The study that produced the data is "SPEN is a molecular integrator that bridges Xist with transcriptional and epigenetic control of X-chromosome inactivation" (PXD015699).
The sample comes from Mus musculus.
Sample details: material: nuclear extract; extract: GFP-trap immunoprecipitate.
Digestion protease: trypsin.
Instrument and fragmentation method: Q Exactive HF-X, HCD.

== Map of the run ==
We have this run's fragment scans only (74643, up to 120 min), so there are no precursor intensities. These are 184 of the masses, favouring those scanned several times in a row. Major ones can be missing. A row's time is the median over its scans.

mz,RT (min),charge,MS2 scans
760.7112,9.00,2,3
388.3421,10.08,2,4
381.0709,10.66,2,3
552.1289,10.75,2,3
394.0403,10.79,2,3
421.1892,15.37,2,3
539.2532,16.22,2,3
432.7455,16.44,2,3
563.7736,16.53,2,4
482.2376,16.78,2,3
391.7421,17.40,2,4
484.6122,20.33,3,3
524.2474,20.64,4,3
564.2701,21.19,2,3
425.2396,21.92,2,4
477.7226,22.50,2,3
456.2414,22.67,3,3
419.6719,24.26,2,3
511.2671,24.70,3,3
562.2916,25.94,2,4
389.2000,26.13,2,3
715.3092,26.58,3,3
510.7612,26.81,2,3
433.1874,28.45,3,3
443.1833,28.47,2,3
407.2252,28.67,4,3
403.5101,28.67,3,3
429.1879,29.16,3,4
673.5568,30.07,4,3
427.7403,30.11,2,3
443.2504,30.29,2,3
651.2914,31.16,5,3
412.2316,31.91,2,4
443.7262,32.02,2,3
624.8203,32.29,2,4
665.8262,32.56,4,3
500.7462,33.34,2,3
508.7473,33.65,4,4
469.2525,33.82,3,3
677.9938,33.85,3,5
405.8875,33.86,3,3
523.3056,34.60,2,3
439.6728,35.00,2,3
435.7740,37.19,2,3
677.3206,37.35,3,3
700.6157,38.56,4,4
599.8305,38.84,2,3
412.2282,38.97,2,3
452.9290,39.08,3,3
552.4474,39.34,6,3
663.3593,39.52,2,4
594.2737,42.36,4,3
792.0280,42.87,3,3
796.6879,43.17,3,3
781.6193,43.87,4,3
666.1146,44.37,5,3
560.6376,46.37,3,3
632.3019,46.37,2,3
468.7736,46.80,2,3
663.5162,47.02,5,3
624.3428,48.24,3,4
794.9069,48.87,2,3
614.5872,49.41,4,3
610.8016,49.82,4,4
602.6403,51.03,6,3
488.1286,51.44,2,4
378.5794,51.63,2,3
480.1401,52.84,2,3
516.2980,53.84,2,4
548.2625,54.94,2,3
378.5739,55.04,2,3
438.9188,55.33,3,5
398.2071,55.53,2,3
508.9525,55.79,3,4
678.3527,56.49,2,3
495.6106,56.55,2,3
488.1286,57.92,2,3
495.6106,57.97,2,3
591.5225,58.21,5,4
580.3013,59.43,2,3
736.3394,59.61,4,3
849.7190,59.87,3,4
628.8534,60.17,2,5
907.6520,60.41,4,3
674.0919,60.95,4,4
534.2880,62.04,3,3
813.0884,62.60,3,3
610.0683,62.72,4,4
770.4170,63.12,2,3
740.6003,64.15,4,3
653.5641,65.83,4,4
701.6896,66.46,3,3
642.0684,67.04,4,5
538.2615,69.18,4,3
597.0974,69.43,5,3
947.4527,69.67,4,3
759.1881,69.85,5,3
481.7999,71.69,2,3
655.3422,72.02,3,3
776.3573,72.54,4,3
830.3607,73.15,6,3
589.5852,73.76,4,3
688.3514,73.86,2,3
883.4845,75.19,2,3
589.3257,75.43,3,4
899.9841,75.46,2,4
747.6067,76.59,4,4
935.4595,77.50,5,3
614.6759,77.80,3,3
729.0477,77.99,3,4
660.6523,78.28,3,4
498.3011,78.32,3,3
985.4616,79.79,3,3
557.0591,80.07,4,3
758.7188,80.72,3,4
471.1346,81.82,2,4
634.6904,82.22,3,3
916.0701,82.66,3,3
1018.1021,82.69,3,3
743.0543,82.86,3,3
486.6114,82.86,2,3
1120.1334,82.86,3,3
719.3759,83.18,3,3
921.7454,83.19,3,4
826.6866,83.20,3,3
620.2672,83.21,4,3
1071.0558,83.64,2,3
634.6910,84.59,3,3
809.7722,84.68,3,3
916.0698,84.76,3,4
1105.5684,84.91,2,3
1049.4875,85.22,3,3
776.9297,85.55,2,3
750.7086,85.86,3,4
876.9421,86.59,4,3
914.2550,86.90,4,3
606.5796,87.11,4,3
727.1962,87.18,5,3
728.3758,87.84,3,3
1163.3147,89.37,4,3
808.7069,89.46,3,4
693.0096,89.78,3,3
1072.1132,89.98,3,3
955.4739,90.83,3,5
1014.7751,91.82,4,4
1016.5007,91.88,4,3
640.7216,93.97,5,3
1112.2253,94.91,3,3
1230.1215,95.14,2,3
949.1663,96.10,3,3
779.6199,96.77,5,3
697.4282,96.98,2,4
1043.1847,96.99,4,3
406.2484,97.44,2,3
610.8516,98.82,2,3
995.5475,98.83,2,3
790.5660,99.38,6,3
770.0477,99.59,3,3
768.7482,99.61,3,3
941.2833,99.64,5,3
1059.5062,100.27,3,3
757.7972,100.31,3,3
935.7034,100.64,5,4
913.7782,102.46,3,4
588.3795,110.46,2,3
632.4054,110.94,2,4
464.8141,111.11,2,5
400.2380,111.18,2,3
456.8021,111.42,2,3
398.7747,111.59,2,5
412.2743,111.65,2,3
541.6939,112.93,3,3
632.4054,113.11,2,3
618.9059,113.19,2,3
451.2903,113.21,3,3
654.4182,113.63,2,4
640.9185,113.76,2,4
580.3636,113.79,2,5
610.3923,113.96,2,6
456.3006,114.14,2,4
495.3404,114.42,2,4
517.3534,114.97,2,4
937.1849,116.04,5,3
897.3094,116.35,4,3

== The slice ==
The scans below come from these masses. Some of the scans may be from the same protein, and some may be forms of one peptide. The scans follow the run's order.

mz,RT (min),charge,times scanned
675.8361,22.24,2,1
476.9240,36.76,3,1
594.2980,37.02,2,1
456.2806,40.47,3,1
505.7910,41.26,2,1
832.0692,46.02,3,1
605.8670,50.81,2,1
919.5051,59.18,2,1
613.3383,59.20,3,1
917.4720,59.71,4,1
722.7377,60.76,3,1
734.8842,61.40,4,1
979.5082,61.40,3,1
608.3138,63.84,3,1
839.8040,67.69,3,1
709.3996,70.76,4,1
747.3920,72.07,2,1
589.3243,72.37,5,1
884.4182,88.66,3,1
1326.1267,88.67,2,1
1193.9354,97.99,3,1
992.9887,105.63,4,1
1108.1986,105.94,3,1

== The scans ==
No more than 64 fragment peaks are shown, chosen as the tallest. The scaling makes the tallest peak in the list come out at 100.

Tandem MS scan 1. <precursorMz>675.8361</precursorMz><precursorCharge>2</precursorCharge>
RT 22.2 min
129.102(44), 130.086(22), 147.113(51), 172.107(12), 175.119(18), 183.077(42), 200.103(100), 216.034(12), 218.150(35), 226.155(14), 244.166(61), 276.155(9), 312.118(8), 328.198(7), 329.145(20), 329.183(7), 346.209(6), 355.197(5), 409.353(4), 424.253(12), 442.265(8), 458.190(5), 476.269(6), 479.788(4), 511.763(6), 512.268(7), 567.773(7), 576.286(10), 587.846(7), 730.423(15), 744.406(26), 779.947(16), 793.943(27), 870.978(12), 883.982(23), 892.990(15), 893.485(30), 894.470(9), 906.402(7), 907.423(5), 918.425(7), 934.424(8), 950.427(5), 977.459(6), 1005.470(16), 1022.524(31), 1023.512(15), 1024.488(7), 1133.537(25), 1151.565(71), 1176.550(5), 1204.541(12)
Proposed peptide: AQEEYERVQAK
Posterior probability: 0.99
From: Thyroid transcription factor 1-associated protein 26 (Ccdc59, Q8R2N0)
Peak assignments: 129.102 is y1-H2O, 130.086 is y1-NH3, 147.113 is y1, 172.107 is a2, 183.077 is b2-NH3, 200.103 is b2, 218.150 is y2, 312.118 is b3-NH3, 328.198 is y3-H2O, 329.145 is b3, 329.183 is y3-NH3, 346.209 is y3, 458.190 is b4, 511.763 is y8++, 512.268 is y8++ 13C, 567.773 is y9-NH3++, 576.286 is y9++, 730.423 is y6, 893.485 is y7, 906.402 is b7, 1005.470 is b8, 1022.524 is y8, 1133.537 is b9, 1151.565 is y9, 1204.541 is b10

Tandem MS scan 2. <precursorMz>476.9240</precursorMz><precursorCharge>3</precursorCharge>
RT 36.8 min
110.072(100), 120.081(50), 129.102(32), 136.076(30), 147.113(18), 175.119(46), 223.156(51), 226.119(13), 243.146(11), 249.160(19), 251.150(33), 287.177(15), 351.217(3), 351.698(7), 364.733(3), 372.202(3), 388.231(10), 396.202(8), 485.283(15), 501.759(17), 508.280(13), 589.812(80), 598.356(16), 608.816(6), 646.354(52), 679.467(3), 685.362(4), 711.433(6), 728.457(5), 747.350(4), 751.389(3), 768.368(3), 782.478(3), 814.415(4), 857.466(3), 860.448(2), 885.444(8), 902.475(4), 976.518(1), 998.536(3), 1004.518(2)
Proposed peptide: HLYLAEEERLR
Posterior probability: 0.99
From: Thyroid transcription factor 1-associated protein 26 (Ccdc59, Q8R2N0)
Peak assignments: 110.072 is H immonium, 136.076 is Y immonium, 175.119 is y1, 223.156 is a2, 251.150 is b2, 287.177 is y4++, 351.698 is y5++, 396.202 is b3-H2O, 508.280 is y8++, 589.812 is y9++, 646.354 is y10++, 685.362 is y5-NH3, 885.444 is y7-NH3, 902.475 is y7, 998.536 is y8-NH3

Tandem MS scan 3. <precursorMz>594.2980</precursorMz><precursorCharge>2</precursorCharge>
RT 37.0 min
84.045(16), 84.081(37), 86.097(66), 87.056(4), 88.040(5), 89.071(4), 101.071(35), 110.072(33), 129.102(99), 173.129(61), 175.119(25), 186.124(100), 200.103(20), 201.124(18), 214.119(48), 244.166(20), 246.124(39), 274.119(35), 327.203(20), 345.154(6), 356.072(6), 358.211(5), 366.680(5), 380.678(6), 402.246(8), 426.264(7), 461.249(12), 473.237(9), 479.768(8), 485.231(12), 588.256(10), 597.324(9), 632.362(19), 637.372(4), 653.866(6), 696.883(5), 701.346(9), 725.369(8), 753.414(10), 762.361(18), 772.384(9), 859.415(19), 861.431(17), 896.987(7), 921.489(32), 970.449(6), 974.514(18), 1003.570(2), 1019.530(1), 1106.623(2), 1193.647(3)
Proposed peptide: SLQSALDDNPK
Posterior probability: 0.99
From: Serine/threonine-protein kinase VRK3 (Vrk3, Q8K3G5)
Peak assignments: 84.045 is Q-NH3 immonium, 84.081 is K-NH3 immonium, 86.097 is L/I immonium, 87.056 is N immonium, 88.040 is D immonium, 101.071 is Q immonium, 129.102 is y1-H2O, 173.129 is a2, 201.124 is b2, 244.166 is y2, 358.211 is y3, 473.237 is y4, 485.231 is y9-H2O++, 701.346 is y6, 772.384 is y7, 859.415 is y8, 970.449 is y9-NH3

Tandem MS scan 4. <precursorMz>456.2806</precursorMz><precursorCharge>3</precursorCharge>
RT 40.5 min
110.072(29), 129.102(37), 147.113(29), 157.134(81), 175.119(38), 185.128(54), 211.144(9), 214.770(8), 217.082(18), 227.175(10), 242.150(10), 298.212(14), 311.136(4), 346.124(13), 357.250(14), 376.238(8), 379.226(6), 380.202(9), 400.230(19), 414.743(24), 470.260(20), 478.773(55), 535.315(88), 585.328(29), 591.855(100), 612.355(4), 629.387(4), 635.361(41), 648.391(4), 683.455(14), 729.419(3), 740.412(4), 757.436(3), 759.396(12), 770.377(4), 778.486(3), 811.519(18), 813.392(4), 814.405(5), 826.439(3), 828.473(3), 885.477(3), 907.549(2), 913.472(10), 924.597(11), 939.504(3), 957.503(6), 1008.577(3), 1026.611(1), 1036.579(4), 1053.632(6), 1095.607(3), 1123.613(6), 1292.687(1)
Proposed peptide: ALLLQAQAGAVRR
Posterior probability: 0.99
From: HAUS augmin-like complex subunit 5 (Haus5, Q9D786)
Peak assignments: 157.134 is a2, 175.119 is y1, 185.128 is b2, 227.175 is internal LL, 242.150 is internal LQ, 298.212 is b3, 379.226 is y7++, 414.743 is y8++, 470.260 is y9-NH3++, 478.773 is y9++, 535.315 is y10++, 591.855 is y11++, 612.355 is y6-NH3, 629.387 is y6, 648.391 is y12++, 740.412 is y7-NH3, 757.436 is y7, 828.473 is y8, 939.504 is y9-NH3
Another precursor seems to contribute: VSEELQARVPLK, charge 3, m/z 456.93; its peaks: 147.113 is y1, 357.250 is y3, 683.455 is y6, 811.519 is y7, 913.472 is b8, 924.597 is y8

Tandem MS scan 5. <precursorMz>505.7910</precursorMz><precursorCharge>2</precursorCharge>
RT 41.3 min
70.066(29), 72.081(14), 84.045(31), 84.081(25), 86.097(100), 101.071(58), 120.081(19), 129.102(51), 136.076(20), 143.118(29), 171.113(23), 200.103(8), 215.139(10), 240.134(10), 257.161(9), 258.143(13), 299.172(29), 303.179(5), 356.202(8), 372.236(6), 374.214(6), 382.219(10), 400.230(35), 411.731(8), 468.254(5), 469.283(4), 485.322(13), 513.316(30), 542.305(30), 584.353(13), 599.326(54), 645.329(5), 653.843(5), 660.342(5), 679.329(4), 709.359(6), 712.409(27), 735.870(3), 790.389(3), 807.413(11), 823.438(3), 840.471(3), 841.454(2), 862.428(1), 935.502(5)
Proposed peptide: GLQLGPAAAGR
Posterior probability: 0.99
From: G-rich sequence factor 1 (Grsf1, Q8C5Q4)
Peak assignments: 70.066 is P immonium, 84.045 is Q-NH3 immonium, 86.097 is L/I immonium, 101.071 is Q immonium, 143.118 is a2, 171.113 is b2, 200.103 is internal AAG, 240.134 is internal PAA, 299.172 is b3, 303.179 is y3, 356.202 is y4-H2O, 374.214 is y4, 542.305 is y6, 599.326 is y7, 712.409 is y8, 823.438 is y9-NH3, 840.471 is y9

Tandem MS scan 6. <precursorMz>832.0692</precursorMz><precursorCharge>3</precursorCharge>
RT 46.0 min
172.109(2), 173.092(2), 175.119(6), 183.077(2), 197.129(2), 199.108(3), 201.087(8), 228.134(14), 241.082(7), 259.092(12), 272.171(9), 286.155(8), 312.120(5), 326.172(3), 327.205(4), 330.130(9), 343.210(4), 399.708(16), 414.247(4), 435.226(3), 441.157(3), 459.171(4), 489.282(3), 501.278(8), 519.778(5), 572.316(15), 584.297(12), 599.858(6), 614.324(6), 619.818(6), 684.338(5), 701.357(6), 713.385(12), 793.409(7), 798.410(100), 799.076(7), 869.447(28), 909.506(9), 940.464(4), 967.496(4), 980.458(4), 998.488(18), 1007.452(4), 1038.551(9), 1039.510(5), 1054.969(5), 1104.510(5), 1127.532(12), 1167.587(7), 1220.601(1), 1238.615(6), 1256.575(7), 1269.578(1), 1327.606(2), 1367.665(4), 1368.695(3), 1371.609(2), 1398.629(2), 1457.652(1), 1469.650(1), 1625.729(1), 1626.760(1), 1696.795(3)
Proposed peptide: VQVKEEPVEEAEEEAPEASAAPR
Posterior probability: 0.99
From: Zinc finger and BTB domain containing 21 (Zbtb21, E9Q444)
Peak assignments: 172.109 is y3++, 173.092 is internal EA-CO, 175.119 is y1, 183.077 is internal EA-H2O, 197.129 is internal PV, 201.087 is internal EA, 228.134 is b2, 241.082 is internal EE-H2O, 259.092 is internal EE, 272.171 is y2, 312.120 is internal EEA-H2O, 326.172 is internal EPV, 327.205 is b3, 330.130 is internal EEA, 343.210 is y3, 399.708 is y8++, 414.247 is y4, 435.226 is y9++, 459.171 is internal EEAE, 501.278 is y5, 519.778 is b9++, 572.316 is y6, 584.297 is b10++, 619.818 is b11++, 684.338 is b12++, 701.357 is y7, 713.385 is b6, 793.409 is b7-NH3, 798.410 is y8, 869.447 is y9, 909.506 is b8, 998.488 is y10, 1038.551 is b9, 1127.532 is y11, 1167.587 is b10, 1220.601 is b11-H2O, 1238.615 is b11, 1256.575 is y12, 1327.606 is y13, 1367.665 is b12, 1696.795 is b15

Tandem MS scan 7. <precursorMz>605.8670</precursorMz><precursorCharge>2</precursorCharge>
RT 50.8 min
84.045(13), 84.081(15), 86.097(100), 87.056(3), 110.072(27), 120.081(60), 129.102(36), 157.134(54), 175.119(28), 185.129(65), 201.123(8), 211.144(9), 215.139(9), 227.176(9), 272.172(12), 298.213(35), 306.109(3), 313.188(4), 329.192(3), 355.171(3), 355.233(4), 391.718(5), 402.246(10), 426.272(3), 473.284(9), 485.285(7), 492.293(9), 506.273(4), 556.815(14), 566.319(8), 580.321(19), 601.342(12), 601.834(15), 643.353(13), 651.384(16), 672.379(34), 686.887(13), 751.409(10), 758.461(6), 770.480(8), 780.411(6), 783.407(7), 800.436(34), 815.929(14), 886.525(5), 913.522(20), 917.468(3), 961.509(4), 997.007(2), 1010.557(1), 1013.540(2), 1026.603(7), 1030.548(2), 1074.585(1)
Against scan 4, this peptide measures about 156.10 Da lighter. Recurring here: scan 4's b2, b3 and y1. Moved by the same mass: that scan's y6 to 473.284 (y5 here), y7 to 601.342 (y6 here), y8 to 672.379 (y7 here).
Proposed peptide: ALLLQAQAGAVR
Posterior probability: 0.99
From: HAUS augmin-like complex subunit 5 (Haus5, Q9D786)
Peak assignments: 84.045 is Q-NH3 immonium, 86.097 is L/I immonium, 157.134 is a2, 175.119 is y1, 185.129 is b2, 227.176 is internal LL, 298.213 is b3, 313.188 is internal LQA, 355.233 is internal LLQ, 402.246 is y4, 426.272 is internal LLQA, 473.284 is y5, 601.342 is y6, 672.379 is y7, 783.407 is y8-NH3, 800.436 is y8, 913.522 is y9, 1026.603 is y10

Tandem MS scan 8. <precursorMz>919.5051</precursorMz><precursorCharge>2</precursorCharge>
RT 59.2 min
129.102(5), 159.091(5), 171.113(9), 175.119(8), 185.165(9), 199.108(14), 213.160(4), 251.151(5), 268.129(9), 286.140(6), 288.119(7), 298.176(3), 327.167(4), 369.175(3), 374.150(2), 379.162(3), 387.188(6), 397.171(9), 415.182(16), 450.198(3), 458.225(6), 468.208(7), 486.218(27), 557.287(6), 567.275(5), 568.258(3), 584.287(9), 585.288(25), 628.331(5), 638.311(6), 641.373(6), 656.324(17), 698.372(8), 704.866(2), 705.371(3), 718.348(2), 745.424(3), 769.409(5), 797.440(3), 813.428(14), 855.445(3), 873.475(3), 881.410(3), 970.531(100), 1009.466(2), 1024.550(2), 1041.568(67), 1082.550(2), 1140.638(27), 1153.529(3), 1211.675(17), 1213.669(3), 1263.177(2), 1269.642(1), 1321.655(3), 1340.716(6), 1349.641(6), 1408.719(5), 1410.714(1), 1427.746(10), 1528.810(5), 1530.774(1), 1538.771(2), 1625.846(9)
Proposed peptide: LVPTSEAVAPQSQELLR
Posterior probability: 0.99
From: HAUS augmin-like complex subunit 5 (Haus5, Q9D786)
Peak assignments: 171.113 is internal AV, 175.119 is y1, 185.165 is a2, 199.108 is internal PT, 213.160 is b2, 268.129 is internal PTS-H2O, 286.140 is internal PTS, 288.119 is internal SEA, 298.176 is internal VPT, 387.188 is internal SEAV, 415.182 is internal PTSE, 458.225 is internal SQEL, 486.218 is internal PTSEA, 585.288 is internal PTSEAV, 698.372 is b7, 705.371 is y13-H2O++, 745.424 is y6, 797.440 is b8, 813.428 is y15++, 873.475 is y7, 970.531 is y8, 1024.550 is y9-NH3, 1041.568 is y9, 1140.638 is y10, 1211.675 is y11, 1340.716 is y12, 1410.714 is y13-NH3, 1427.746 is y13, 1625.846 is y15
Another precursor seems to contribute: LHMAQHYQSGPVPGTAINGTLPLSHM, charge 3, m/z 919.79; its peaks: 251.151 is b2, 374.150 is y3, 584.287 is y5, 718.348 is b6, 881.410 is b7, 1009.466 is b8, 1349.641 is b12, 1408.719 is y14

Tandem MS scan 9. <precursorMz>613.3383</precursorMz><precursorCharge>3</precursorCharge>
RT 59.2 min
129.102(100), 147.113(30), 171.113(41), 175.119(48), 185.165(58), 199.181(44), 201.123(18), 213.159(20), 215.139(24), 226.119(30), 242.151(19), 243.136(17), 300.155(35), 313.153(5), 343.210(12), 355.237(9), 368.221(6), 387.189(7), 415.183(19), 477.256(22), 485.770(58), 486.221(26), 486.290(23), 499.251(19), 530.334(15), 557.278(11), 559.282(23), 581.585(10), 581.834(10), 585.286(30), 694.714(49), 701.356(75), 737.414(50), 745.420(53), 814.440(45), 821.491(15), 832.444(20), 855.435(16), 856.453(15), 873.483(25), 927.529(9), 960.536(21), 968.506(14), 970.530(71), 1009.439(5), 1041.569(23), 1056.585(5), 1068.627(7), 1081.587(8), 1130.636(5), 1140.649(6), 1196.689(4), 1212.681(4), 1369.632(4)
Same neutral mass as scan 8, at another charge and at about the same time. Recurring here: scan 8's b2, y1, y6, y7, y8, y9 and y10.
Proposed peptide: LVPTSEAVAPQSQELLR
Posterior probability: 0.99
From: HAUS augmin-like complex subunit 5 (Haus5, Q9D786)
Peak assignments: 175.119 is y1, 185.165 is a2, 213.159 is b2, 242.151 is internal AVA, 313.153 is internal PQS, 387.189 is internal SEAV, 415.183 is internal PTSE, 477.256 is y8-NH3++, 485.770 is y8++, 486.221 is internal PTSEA, 530.334 is y4, 585.286 is internal PTSEAV, 745.420 is y6, 856.453 is y7-NH3, 873.483 is y7, 970.530 is y8, 1041.569 is y9, 1140.649 is y10
Another precursor seems to contribute: GLELLAASEAPR, charge 2, m/z 613.84; its peaks: 171.113 is b2, 300.155 is b3, 343.210 is y3, 559.282 is y5, 701.356 is y7, 814.440 is y8, 927.529 is y9

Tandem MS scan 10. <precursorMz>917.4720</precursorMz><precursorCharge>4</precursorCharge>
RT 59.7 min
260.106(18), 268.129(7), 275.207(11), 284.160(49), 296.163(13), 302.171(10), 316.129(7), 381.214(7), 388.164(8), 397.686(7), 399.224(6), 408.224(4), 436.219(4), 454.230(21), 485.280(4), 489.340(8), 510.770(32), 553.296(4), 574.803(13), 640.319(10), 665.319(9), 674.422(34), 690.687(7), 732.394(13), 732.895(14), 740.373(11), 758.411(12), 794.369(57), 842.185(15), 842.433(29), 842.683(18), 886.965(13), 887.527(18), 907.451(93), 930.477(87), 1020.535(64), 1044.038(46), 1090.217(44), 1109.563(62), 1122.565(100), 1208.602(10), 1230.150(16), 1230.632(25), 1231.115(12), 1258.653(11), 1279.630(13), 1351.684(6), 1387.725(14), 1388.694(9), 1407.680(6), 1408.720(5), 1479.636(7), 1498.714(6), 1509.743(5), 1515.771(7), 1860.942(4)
Proposed peptide: TSLPPGPSTQELLQMQVSQEKEQNENVGQTLKK
Posterior probability: 0.90
From: HAUS augmin-like complex subunit 5 (Haus5, Q9D786)
Peak assignments: 260.106 is internal QM, 275.207 is y2, 284.160 is b3-H2O, 302.171 is b3, 381.214 is b4-H2O, 388.164 is internal QMQ, 399.224 is b4, 436.219 is internal PPGPS, 489.340 is y4, 553.296 is b6, 674.422 is y6, 758.411 is y13++, 842.185 is y30++++, 842.433 is y30++++ 13C, 842.683 is y30++++ 13C2, 886.965 is y15++, 887.527 is y8, 930.477 is y16++, 1044.038 is y18++, 1090.217 is y29+++, 1109.563 is y19++, 1122.565 is y30+++, 1208.602 is b12, 1230.150 is y21++, 1258.653 is y11, 1387.725 is y12

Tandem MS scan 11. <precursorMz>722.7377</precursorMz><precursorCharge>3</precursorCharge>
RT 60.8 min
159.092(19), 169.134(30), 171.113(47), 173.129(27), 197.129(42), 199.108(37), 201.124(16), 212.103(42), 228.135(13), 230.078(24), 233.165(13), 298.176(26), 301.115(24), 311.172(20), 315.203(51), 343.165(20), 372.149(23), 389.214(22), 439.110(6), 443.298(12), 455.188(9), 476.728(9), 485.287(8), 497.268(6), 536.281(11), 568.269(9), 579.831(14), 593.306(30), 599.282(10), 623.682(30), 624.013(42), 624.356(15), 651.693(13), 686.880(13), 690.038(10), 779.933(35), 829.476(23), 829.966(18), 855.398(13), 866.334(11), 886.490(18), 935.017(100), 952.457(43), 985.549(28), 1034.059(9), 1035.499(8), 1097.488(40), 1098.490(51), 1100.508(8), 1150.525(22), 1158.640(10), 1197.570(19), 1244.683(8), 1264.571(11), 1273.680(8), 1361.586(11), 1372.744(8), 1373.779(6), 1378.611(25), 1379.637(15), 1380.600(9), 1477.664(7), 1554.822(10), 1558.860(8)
Proposed peptide: VPTPNVSVVDLTCRLEKPAK
Posterior probability: 0.99
From: Glyceraldehyde-3-phosphate dehydrogenase (Gapdh, P16858)
Peak assignments: 169.134 is a2, 197.129 is b2, 201.124 is y2-NH3, 298.176 is b3, 311.172 is internal PNV, 315.203 is y3, 443.298 is y4, 497.268 is internal PNVSV, 579.831 is y10++, 623.682 is y17+++, 624.013 is y17+++ 13C, 686.880 is y12++, 779.933 is y14++, 829.476 is y15++, 886.490 is y16++, 935.017 is y17++, 985.549 is y18++, 1034.059 is y19++, 1273.680 is y11, 1372.744 is y12, 1558.860 is y14

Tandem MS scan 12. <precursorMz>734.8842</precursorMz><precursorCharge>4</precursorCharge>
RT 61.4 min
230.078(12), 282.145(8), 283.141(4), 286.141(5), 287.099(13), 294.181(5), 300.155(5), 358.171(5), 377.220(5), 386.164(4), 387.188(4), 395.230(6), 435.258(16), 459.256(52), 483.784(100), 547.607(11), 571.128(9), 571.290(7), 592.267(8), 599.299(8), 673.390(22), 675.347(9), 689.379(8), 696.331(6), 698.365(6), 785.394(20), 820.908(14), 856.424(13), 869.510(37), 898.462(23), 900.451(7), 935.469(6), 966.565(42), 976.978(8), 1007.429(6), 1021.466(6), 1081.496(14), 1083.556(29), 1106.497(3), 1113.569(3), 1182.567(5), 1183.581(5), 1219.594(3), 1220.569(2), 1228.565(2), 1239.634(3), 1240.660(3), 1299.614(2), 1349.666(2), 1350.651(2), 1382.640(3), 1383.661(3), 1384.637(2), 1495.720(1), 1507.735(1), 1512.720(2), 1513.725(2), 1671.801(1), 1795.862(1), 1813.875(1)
Proposed peptide: SAPTTLYLVHTDHAYQATPPVTIPGSAK
Posterior probability: 0.60
From: Zinc finger protein 704 (Znf704, Q9ERQ3), if the peptide is right
Peak assignments: 282.145 is internal PTT-H2O, 294.181 is internal PPV, 300.155 is internal PTT, 395.230 is internal TPPV, 435.258 is y9++, 459.256 is y5, 483.784 is y10++, 673.390 is y7, 869.510 is y9, 935.469 is b17++, 966.565 is y10, 976.978 is b18-H2O++, 1239.634 is b23++, 1507.735 is b14

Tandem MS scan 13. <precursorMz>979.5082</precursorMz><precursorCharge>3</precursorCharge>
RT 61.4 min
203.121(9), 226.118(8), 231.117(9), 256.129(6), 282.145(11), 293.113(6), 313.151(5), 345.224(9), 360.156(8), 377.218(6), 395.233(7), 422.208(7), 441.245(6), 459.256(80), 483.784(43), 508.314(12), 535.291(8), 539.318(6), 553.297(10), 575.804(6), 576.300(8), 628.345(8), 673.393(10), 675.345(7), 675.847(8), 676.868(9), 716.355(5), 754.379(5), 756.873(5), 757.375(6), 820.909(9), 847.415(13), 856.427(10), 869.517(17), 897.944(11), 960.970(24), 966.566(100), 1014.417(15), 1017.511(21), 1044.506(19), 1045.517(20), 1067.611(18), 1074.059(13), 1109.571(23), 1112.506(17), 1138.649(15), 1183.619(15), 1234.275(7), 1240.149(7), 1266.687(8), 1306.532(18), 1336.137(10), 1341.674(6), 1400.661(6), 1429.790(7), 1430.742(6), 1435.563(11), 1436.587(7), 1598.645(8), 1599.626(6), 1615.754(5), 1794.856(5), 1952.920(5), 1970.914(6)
Proposed peptide: SAPTTLYLVHTDHAYQATPPVTIPGSAK
Posterior probability: 0.90
From: Zinc finger protein 704 (Znf704, Q9ERQ3)
Peak assignments: 256.129 is b3, 313.151 is internal PGSA, 441.245 is y5-H2O, 459.256 is y5, 483.784 is y10++, 508.314 is internal PPVTI, 553.297 is b6-H2O, 576.300 is internal PTTLY, 673.393 is y7, 716.355 is b7-H2O, 754.379 is b14++, 869.517 is y9, 966.566 is y10, 1045.517 is y20++, 1067.611 is y11, 1138.649 is y12, 1183.619 is y22++, 1240.149 is y23++, 1266.687 is y13, 1429.790 is y14, 1952.920 is b18-H2O

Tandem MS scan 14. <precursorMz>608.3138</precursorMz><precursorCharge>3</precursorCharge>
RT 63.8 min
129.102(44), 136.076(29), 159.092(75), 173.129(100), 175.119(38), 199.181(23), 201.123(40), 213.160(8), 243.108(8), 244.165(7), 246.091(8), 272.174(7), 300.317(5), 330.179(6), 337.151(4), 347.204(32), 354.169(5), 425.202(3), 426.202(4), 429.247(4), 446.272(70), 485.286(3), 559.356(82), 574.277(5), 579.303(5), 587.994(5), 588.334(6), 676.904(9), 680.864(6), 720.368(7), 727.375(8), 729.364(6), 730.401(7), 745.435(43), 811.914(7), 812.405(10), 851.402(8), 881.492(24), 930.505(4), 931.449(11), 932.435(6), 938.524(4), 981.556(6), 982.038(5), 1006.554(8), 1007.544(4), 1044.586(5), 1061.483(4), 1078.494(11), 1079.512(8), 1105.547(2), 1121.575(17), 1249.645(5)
Proposed peptide: SLMNQKDNFWLVTAR
Posterior probability: 0.99
From: Mediator of RNA polymerase II transcription subunit 12 (Med12, A2AGH6)
Peak assignments: 159.092 is W immonium, 173.129 is a2, 175.119 is y1, 201.123 is b2, 213.160 is internal LV, 243.108 is internal NQ, 246.091 is internal MN, 330.179 is y3-NH3, 347.204 is y3, 429.247 is y4-NH3, 446.272 is y4, 559.356 is y5, 579.303 is y14+++, 745.435 is y6, 811.914 is y13++, 1006.554 is y8, 1078.494 is b9, 1121.575 is y9

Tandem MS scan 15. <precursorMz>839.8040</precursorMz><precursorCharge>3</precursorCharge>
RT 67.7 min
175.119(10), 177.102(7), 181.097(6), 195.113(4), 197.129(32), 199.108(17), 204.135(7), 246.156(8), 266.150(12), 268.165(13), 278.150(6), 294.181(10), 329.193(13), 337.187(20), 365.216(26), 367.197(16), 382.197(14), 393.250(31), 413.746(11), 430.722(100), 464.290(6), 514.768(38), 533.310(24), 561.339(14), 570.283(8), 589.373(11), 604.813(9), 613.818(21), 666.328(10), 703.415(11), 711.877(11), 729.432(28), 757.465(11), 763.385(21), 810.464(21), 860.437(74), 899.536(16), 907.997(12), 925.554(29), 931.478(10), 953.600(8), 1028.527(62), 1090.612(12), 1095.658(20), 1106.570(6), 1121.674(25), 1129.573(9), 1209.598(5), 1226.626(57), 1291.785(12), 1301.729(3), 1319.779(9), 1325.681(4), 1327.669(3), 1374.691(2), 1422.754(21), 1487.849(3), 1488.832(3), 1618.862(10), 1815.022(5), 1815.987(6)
Proposed peptide: AVPAPAPVPVPVPVPTPAPPPHGEAR
Posterior probability: 0.99
From: Msx2-interacting protein (Spen, Q62504)
Peak assignments: 175.119 is y1, 181.097 is internal PT-H2O, 195.113 is internal PP, 197.129 is internal VP, 199.108 is internal PT, 246.156 is y2, 266.150 is internal PAP, 268.165 is b3, 294.181 is internal PVP, 337.187 is internal PAPA, 365.216 is internal VPAP, 367.197 is internal PTPA, 382.197 is y7++, 393.250 is internal PVPV, 430.722 is y8++, 514.768 is y10++, 533.310 is internal PAPAPV, 561.339 is internal PAPVPV, 589.373 is internal PVPVPV, 604.813 is y12-H2O++, 613.818 is y12++, 666.328 is y6, 703.415 is b8, 711.877 is y14++, 763.385 is y7, 860.437 is y8, 899.536 is b10, 907.997 is y18++, 931.478 is y9, 1028.527 is y10, 1095.658 is b12, 1129.573 is y11, 1209.598 is y12-NH3, 1226.626 is y12, 1291.785 is b14, 1422.754 is y14, 1618.862 is y16

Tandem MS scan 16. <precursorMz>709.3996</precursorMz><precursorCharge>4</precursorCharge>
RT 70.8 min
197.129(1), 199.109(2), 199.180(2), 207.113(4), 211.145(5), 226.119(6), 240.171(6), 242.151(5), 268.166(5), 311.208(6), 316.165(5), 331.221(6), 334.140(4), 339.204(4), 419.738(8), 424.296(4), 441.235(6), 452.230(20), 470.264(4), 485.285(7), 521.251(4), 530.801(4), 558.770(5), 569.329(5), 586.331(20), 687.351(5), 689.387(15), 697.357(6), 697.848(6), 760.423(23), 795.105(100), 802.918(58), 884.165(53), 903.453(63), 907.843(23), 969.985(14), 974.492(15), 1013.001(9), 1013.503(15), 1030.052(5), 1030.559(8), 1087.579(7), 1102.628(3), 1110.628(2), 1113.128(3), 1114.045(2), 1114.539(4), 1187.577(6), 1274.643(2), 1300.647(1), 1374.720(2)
Proposed peptide: LAGPIPARPSAAAAAAASYSALRAPLFPR
Posterior probability: 0.90
From: G-rich sequence factor 1 (Grsf1, Q8C5Q4)
Peak assignments: 226.119 is internal AGP, 242.151 is b3, 268.166 is internal GPI, 311.208 is a4, 339.204 is b4, 689.387 is y12++, 760.423 is y14++, 795.105 is y24+++, 884.165 is y27+++, 907.843 is y28+++, 1030.052 is y21++, 1030.559 is y21++ 13C, 1102.628 is b12

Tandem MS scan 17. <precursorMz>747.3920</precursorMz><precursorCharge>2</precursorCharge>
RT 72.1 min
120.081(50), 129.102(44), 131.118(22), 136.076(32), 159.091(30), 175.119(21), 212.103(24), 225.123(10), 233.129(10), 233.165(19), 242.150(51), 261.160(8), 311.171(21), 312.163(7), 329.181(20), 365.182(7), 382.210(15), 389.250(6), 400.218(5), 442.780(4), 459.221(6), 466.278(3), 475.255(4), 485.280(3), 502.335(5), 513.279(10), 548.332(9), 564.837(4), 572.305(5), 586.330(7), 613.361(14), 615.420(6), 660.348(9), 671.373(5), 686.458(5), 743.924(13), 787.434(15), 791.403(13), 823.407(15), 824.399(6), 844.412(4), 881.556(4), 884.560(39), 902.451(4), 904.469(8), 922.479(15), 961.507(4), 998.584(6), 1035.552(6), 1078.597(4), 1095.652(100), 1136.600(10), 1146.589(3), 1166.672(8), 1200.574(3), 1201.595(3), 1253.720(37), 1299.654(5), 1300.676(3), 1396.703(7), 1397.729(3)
Proposed peptide: PPYTIVYFPSPGR
Posterior probability: 0.99
From: Glutathione S-transferase P 2 (Gstp2, P46425)
Peak assignments: 120.081 is F immonium, 136.076 is Y immonium, 175.119 is y1, 312.163 is y3-NH3, 459.221 is b4, 475.255 is internal PYTI, 513.279 is y5, 572.305 is b5, 660.348 is y6, 671.373 is b6, 823.407 is y7, 904.469 is y8-H2O, 922.479 is y8, 1035.552 is y9, 1136.600 is y10, 1299.654 is y11, 1396.703 is y12
Another precursor seems to contribute: LQSAPNPTALLTLR, charge 2, m/z 747.94; its peaks: 242.150 is b2, 329.181 is b3, 389.250 is y3, 400.218 is b4, 502.335 is y4, 615.420 is y5, 1095.652 is y10, 1253.720 is y12

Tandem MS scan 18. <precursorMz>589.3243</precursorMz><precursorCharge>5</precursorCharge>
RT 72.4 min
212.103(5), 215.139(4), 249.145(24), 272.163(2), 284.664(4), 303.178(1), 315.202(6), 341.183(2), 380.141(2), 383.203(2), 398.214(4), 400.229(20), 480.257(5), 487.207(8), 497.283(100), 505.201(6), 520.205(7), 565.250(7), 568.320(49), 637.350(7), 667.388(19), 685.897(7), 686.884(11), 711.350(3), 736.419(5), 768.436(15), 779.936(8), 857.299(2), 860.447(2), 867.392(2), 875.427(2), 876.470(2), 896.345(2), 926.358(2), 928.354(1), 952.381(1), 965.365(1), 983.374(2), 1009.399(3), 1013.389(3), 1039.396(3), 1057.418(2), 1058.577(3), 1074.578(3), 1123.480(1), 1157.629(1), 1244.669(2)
Compared with scan 11, the neutral mass is about 776.39 Da heavier. Recurring here: that scan's y3, y12++ and y14++. Shifted by that mass: that scan's b3 to 1074.578 (b10 here).
Proposed peptide: LTGMAFRVPTPNVSVVDLTCRLEKPAK
Posterior probability: 0.90
From: Glyceraldehyde-3-phosphate dehydrogenase (Gapdh, P16858)
Peak assignments: 215.139 is b2, 272.163 is b3, 315.202 is y3, 637.350 is y11++, 686.884 is y12++, 736.419 is y13++, 779.936 is y14++, 876.470 is b8, 1074.578 is b10

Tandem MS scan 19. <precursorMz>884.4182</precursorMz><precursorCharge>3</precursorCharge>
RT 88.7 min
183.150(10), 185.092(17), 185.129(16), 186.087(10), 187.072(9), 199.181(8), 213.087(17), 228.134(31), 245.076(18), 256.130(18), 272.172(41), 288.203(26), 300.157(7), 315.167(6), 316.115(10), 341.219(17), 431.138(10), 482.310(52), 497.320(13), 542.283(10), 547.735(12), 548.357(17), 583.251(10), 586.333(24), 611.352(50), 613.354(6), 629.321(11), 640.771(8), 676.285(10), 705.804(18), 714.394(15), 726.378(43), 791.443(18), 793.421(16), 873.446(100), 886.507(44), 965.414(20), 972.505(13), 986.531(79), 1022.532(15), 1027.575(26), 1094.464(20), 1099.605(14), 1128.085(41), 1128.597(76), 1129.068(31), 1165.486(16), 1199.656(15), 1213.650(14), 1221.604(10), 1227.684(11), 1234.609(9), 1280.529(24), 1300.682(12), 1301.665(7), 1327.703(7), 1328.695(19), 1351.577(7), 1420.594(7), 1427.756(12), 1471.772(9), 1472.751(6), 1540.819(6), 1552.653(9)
Proposed peptide: SPAPPDDGIDEADASNLLFDEPIPR
Posterior probability: 0.99
From: Zinc finger protein 704 (Znf704, Q9ERQ3)
Peak assignments: 185.092 is b2, 187.072 is internal AD, 213.087 is internal PD, 228.134 is a3, 245.076 is internal DE, 256.130 is b3, 272.172 is y2, 315.167 is internal SNL, 316.115 is internal DEA, 341.219 is internal NLL, 431.138 is internal DEAD, 482.310 is y4, 611.352 is y5, 726.378 is y6, 873.446 is y7, 965.414 is b10, 986.531 is y8, 1094.464 is b11, 1099.605 is y9, 1165.486 is b12, 1213.650 is y10, 1280.529 is b13, 1300.682 is y11, 1351.577 is b14, 1420.594 is b15-H2O, 1552.653 is b16
Another precursor seems to contribute: AILDEVTHVQDLFLR, charge 2, m/z 884.98; its peaks: 185.129 is b2, 288.203 is y2, 542.283 is b5, 548.357 is y4, 791.443 is y6, 1027.575 is y8, 1221.604 is b11, 1227.684 is y10

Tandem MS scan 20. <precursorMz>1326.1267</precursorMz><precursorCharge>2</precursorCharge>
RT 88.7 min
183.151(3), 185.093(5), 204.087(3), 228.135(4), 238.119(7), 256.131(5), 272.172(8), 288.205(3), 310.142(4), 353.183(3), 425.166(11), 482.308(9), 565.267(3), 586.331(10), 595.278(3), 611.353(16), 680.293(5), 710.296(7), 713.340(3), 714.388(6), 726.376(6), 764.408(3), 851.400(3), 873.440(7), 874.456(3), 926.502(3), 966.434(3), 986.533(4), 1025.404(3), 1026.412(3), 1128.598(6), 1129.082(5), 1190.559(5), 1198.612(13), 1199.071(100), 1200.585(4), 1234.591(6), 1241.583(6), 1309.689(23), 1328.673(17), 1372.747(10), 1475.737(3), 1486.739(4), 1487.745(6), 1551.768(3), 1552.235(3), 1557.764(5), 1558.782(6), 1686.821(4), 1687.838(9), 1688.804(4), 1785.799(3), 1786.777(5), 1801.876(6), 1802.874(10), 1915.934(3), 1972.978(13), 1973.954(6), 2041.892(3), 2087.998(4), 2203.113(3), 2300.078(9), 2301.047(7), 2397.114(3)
Same neutral mass as scan 19, at another charge and at about the same time. Recurring here: that scan's b2, b3, y2, y4, y5, y6, y7 and y8.
Proposed peptide: SPAPPDDGIDEADASNLLFDEPIPR
Posterior probability: 0.99
From: Zinc finger protein 704 (Znf704, Q9ERQ3)
Peak assignments: 185.093 is b2, 228.135 is a3, 238.119 is b3-H2O, 256.131 is b3, 272.172 is y2, 310.142 is internal PPD, 353.183 is b4, 425.166 is internal PPDD, 482.308 is y4, 565.267 is b6, 595.278 is internal PPDDGI, 611.353 is y5, 680.293 is b7, 726.376 is y6, 873.440 is y7, 986.533 is y8, 1486.739 is y13, 1487.745 is y13 13C, 1557.764 is y14, 1686.821 is y15, 1801.876 is y16, 1802.874 is y16 13C

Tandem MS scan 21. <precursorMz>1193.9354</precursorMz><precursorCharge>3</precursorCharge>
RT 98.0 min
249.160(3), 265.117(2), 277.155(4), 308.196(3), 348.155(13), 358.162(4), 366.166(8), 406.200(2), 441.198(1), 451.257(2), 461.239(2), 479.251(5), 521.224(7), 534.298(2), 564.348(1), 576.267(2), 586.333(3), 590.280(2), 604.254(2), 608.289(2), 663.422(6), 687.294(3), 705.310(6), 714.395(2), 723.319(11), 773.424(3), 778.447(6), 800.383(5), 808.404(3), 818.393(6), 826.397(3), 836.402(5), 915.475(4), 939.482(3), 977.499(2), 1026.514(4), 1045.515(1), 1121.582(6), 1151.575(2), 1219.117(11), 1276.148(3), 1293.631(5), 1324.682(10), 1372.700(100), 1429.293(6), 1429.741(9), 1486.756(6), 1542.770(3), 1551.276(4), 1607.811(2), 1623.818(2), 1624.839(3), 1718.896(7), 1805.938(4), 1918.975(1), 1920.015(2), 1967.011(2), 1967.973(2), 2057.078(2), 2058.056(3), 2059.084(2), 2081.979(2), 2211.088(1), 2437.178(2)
Proposed peptide: TTYLEDLPPLPEYELSPSKLGDEVDDVYLIR
Posterior probability: 0.98
From: G-rich sequence factor 1 (Grsf1, Q8C5Q4)
Peak assignments: 249.160 is internal YL-CO, 265.117 is internal TY, 277.155 is internal YL, 308.196 is internal LPP, 348.155 is b3-H2O, 358.162 is internal LED, 366.166 is b3, 406.200 is internal YLE, 451.257 is a4, 461.239 is b4-H2O, 479.251 is b4, 521.224 is internal YLED, 564.348 is y4, 590.280 is b5-H2O, 608.289 is b5, 663.422 is y5, 705.310 is b6-H2O, 723.319 is b6, 778.447 is y6, 808.404 is a7, 818.393 is b7-H2O, 836.402 is b7, 1121.582 is y9, 1219.117 is y21++, 1293.631 is y11, 1372.700 is y24++, 1486.756 is y26++, 1542.770 is y27-NH3++, 1551.276 is y27++, 1607.811 is y28++, 1718.896 is y15, 1805.938 is y16, 1918.975 is y17, 2211.088 is y19, 2437.178 is y21

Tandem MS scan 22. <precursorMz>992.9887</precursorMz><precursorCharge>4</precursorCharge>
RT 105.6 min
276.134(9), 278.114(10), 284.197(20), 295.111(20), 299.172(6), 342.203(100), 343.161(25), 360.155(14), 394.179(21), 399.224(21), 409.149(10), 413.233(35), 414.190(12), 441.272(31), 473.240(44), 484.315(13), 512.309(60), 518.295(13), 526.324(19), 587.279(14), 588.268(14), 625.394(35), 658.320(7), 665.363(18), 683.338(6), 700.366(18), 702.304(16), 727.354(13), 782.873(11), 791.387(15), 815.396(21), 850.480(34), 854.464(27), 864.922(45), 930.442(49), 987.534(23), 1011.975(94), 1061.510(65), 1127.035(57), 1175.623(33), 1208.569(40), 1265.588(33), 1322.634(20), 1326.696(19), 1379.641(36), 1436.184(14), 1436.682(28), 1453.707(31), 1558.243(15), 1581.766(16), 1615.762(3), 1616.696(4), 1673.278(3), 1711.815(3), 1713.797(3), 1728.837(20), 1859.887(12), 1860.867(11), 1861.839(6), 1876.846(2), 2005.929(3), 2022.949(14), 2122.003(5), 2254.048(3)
Proposed peptide: VEIVAINDPFIDLNYMVYMFQYDSTHGKFNGTVK
Posterior probability: 0.99
From: Glyceraldehyde-3-phosphate dehydrogenase (Gapdh, P16858)
Peak assignments: 276.134 is internal FQ, 278.114 is internal NY, 284.197 is internal IVA, 295.111 is internal YM, 299.172 is internal AIN, 342.203 is b3, 343.161 is internal IND, 360.155 is internal DPF, 394.179 is internal YMV, 441.272 is b4, 473.240 is internal DPFI, 484.315 is a5, 512.309 is b5, 518.295 is y5, 625.394 is b6, 665.363 is y6, 700.366 is internal PFIDLN, 727.354 is y13++, 782.873 is y14-NH3++, 791.387 is y14++, 850.480 is y8, 854.464 is b8, 864.922 is y15++, 930.442 is y16++, 987.534 is y9, 1011.975 is y17++, 1061.510 is y18++, 1127.035 is y19++, 1175.623 is y11, 1208.569 is y20++, 1265.588 is y21++, 1326.696 is b12, 1379.641 is y23++, 1436.184 is y24++, 1436.682 is y13-NH3, 1453.707 is y13, 1558.243 is y26++, 1581.766 is y14, 1615.762 is y27++, 1711.815 is y15-NH3, 1728.837 is y15, 1859.887 is y16, 2005.929 is y17-NH3, 2022.949 is y17, 2122.003 is y18

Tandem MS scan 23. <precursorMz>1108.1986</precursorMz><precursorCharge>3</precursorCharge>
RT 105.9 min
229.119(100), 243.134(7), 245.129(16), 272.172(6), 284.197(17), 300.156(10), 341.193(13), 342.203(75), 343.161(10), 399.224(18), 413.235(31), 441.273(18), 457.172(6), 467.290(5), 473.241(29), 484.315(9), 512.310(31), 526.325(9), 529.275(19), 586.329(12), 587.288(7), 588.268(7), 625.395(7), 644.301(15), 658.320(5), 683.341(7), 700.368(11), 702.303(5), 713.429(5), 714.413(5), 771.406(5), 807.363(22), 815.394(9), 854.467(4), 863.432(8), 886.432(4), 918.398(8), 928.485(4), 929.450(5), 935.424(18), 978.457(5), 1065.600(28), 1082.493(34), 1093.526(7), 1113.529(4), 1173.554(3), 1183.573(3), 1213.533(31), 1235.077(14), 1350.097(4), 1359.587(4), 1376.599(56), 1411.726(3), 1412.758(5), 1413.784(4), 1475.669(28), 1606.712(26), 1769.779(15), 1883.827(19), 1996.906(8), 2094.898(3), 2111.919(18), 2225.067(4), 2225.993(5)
Against scan 22, the neutral mass is about 646.35 Da lighter. Shared peaks include that scan's b3, b4, b5, b6 and b8. Moved by the same mass: scan 22's y9 to 341.193 (y3 here), y11 to 529.275 (y5 here), y13 to 807.363 (y7 here), y14 to 935.424 (y8 here), y15 to 1082.493 (y9 here).
Proposed peptide: VEIVAINDPFIDLNYMVYMFQYDSTHGK
Posterior probability: 0.99
From: Glyceraldehyde-3-phosphate dehydrogenase (Gapdh, P16858)
Peak assignments: 229.119 is b2, 243.134 is internal EI, 245.129 is internal PF, 284.197 is internal IVA, 341.193 is y3, 342.203 is b3, 343.161 is internal IND, 441.273 is b4, 473.241 is internal DPFI, 484.315 is a5, 512.310 is b5, 529.275 is y5, 586.329 is internal PFIDL, 625.395 is b6, 644.301 is y6, 700.368 is internal PFIDLN, 807.363 is y7, 854.467 is b8, 918.398 is y8-NH3, 935.424 is y8, 1082.493 is y9, 1213.533 is y10, 1235.077 is y20++, 1359.587 is y11-NH3, 1376.599 is y11, 1475.669 is y12, 1606.712 is y13, 1769.779 is y14, 1883.827 is y15, 1996.906 is y16, 2094.898 is y17-NH3, 2111.919 is y17

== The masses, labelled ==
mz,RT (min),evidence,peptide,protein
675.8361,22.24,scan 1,AQEEYERVQAK,Ccdc59
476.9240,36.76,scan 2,HLYLAEEERLR,Ccdc59
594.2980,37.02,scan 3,SLQSALDDNPK,Vrk3
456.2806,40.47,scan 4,ALLLQAQAGAVRR,Haus5
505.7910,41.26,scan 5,GLQLGPAAAGR,Grsf1
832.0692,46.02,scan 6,VQVKEEPVEEAEEEAPEASAAPR,Zbtb21
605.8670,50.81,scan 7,ALLLQAQAGAVR,Haus5
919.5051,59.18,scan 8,LVPTSEAVAPQSQELLR,Haus5
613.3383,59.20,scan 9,LVPTSEAVAPQSQELLR,Haus5
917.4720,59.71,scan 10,TSLPPGPSTQELLQMQVSQEKEQNENVGQTLKK,Haus5
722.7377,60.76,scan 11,VPTPNVSVVDLTCRLEKPAK,Gapdh
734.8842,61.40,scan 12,SAPTTLYLVHTDHAYQATPPVTIPGSAK (uncertain),"Znf704, if the peptide is right"
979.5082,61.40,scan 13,SAPTTLYLVHTDHAYQATPPVTIPGSAK,Znf704
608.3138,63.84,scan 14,SLMNQKDNFWLVTAR,Med12
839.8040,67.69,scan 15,AVPAPAPVPVPVPVPTPAPPPHGEAR,Spen
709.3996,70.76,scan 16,LAGPIPARPSAAAAAAASYSALRAPLFPR,Grsf1
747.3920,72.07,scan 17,PPYTIVYFPSPGR,Gstp2
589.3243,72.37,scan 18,LTGMAFRVPTPNVSVVDLTCRLEKPAK,Gapdh
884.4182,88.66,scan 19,SPAPPDDGIDEADASNLLFDEPIPR,Znf704
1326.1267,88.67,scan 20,SPAPPDDGIDEADASNLLFDEPIPR,Znf704
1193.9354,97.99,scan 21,TTYLEDLPPLPEYELSPSKLGDEVDDVYLIR,Grsf1
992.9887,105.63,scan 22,VEIVAINDPFIDLNYMVYMFQYDSTHGKFNGTVK,Gapdh
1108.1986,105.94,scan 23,VEIVAINDPFIDLNYMVYMFQYDSTHGK,Gapdh

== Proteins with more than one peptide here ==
- Scans 1 and 2: 2 peptides of Thyroid transcription factor 1-associated protein 26 (Ccdc59, Q8R2N0). These scans cover residues 95-105 and 171-181 of its 240 residues.
- Scans 4, 7, 8, 9 and 10: 4 peptides of HAUS augmin-like complex subunit 5 (Haus5, Q9D786). These scans cover residues 126-138, 429-445 and 540-572 of its 619 residues.
- Scans 5, 16 and 21: 3 peptides of G-rich sequence factor 1 (Grsf1, Q8C5Q4). These scans cover residues 65-104 and 122-152 of its 479 residues.
- Scans 11, 18, 22 and 23: 4 peptides of Glyceraldehyde-3-phosphate dehydrogenase (Gapdh, P16858). These scans cover residues 26-59 and 226-252 of its 333 residues.
- Scans 13, 19 and 20: 2 peptides of Zinc finger protein 704 (Znf704, Q9ERQ3). These scans cover residues 312-336 and 447-474 of its 566 residues. Scan 12 may belong here too.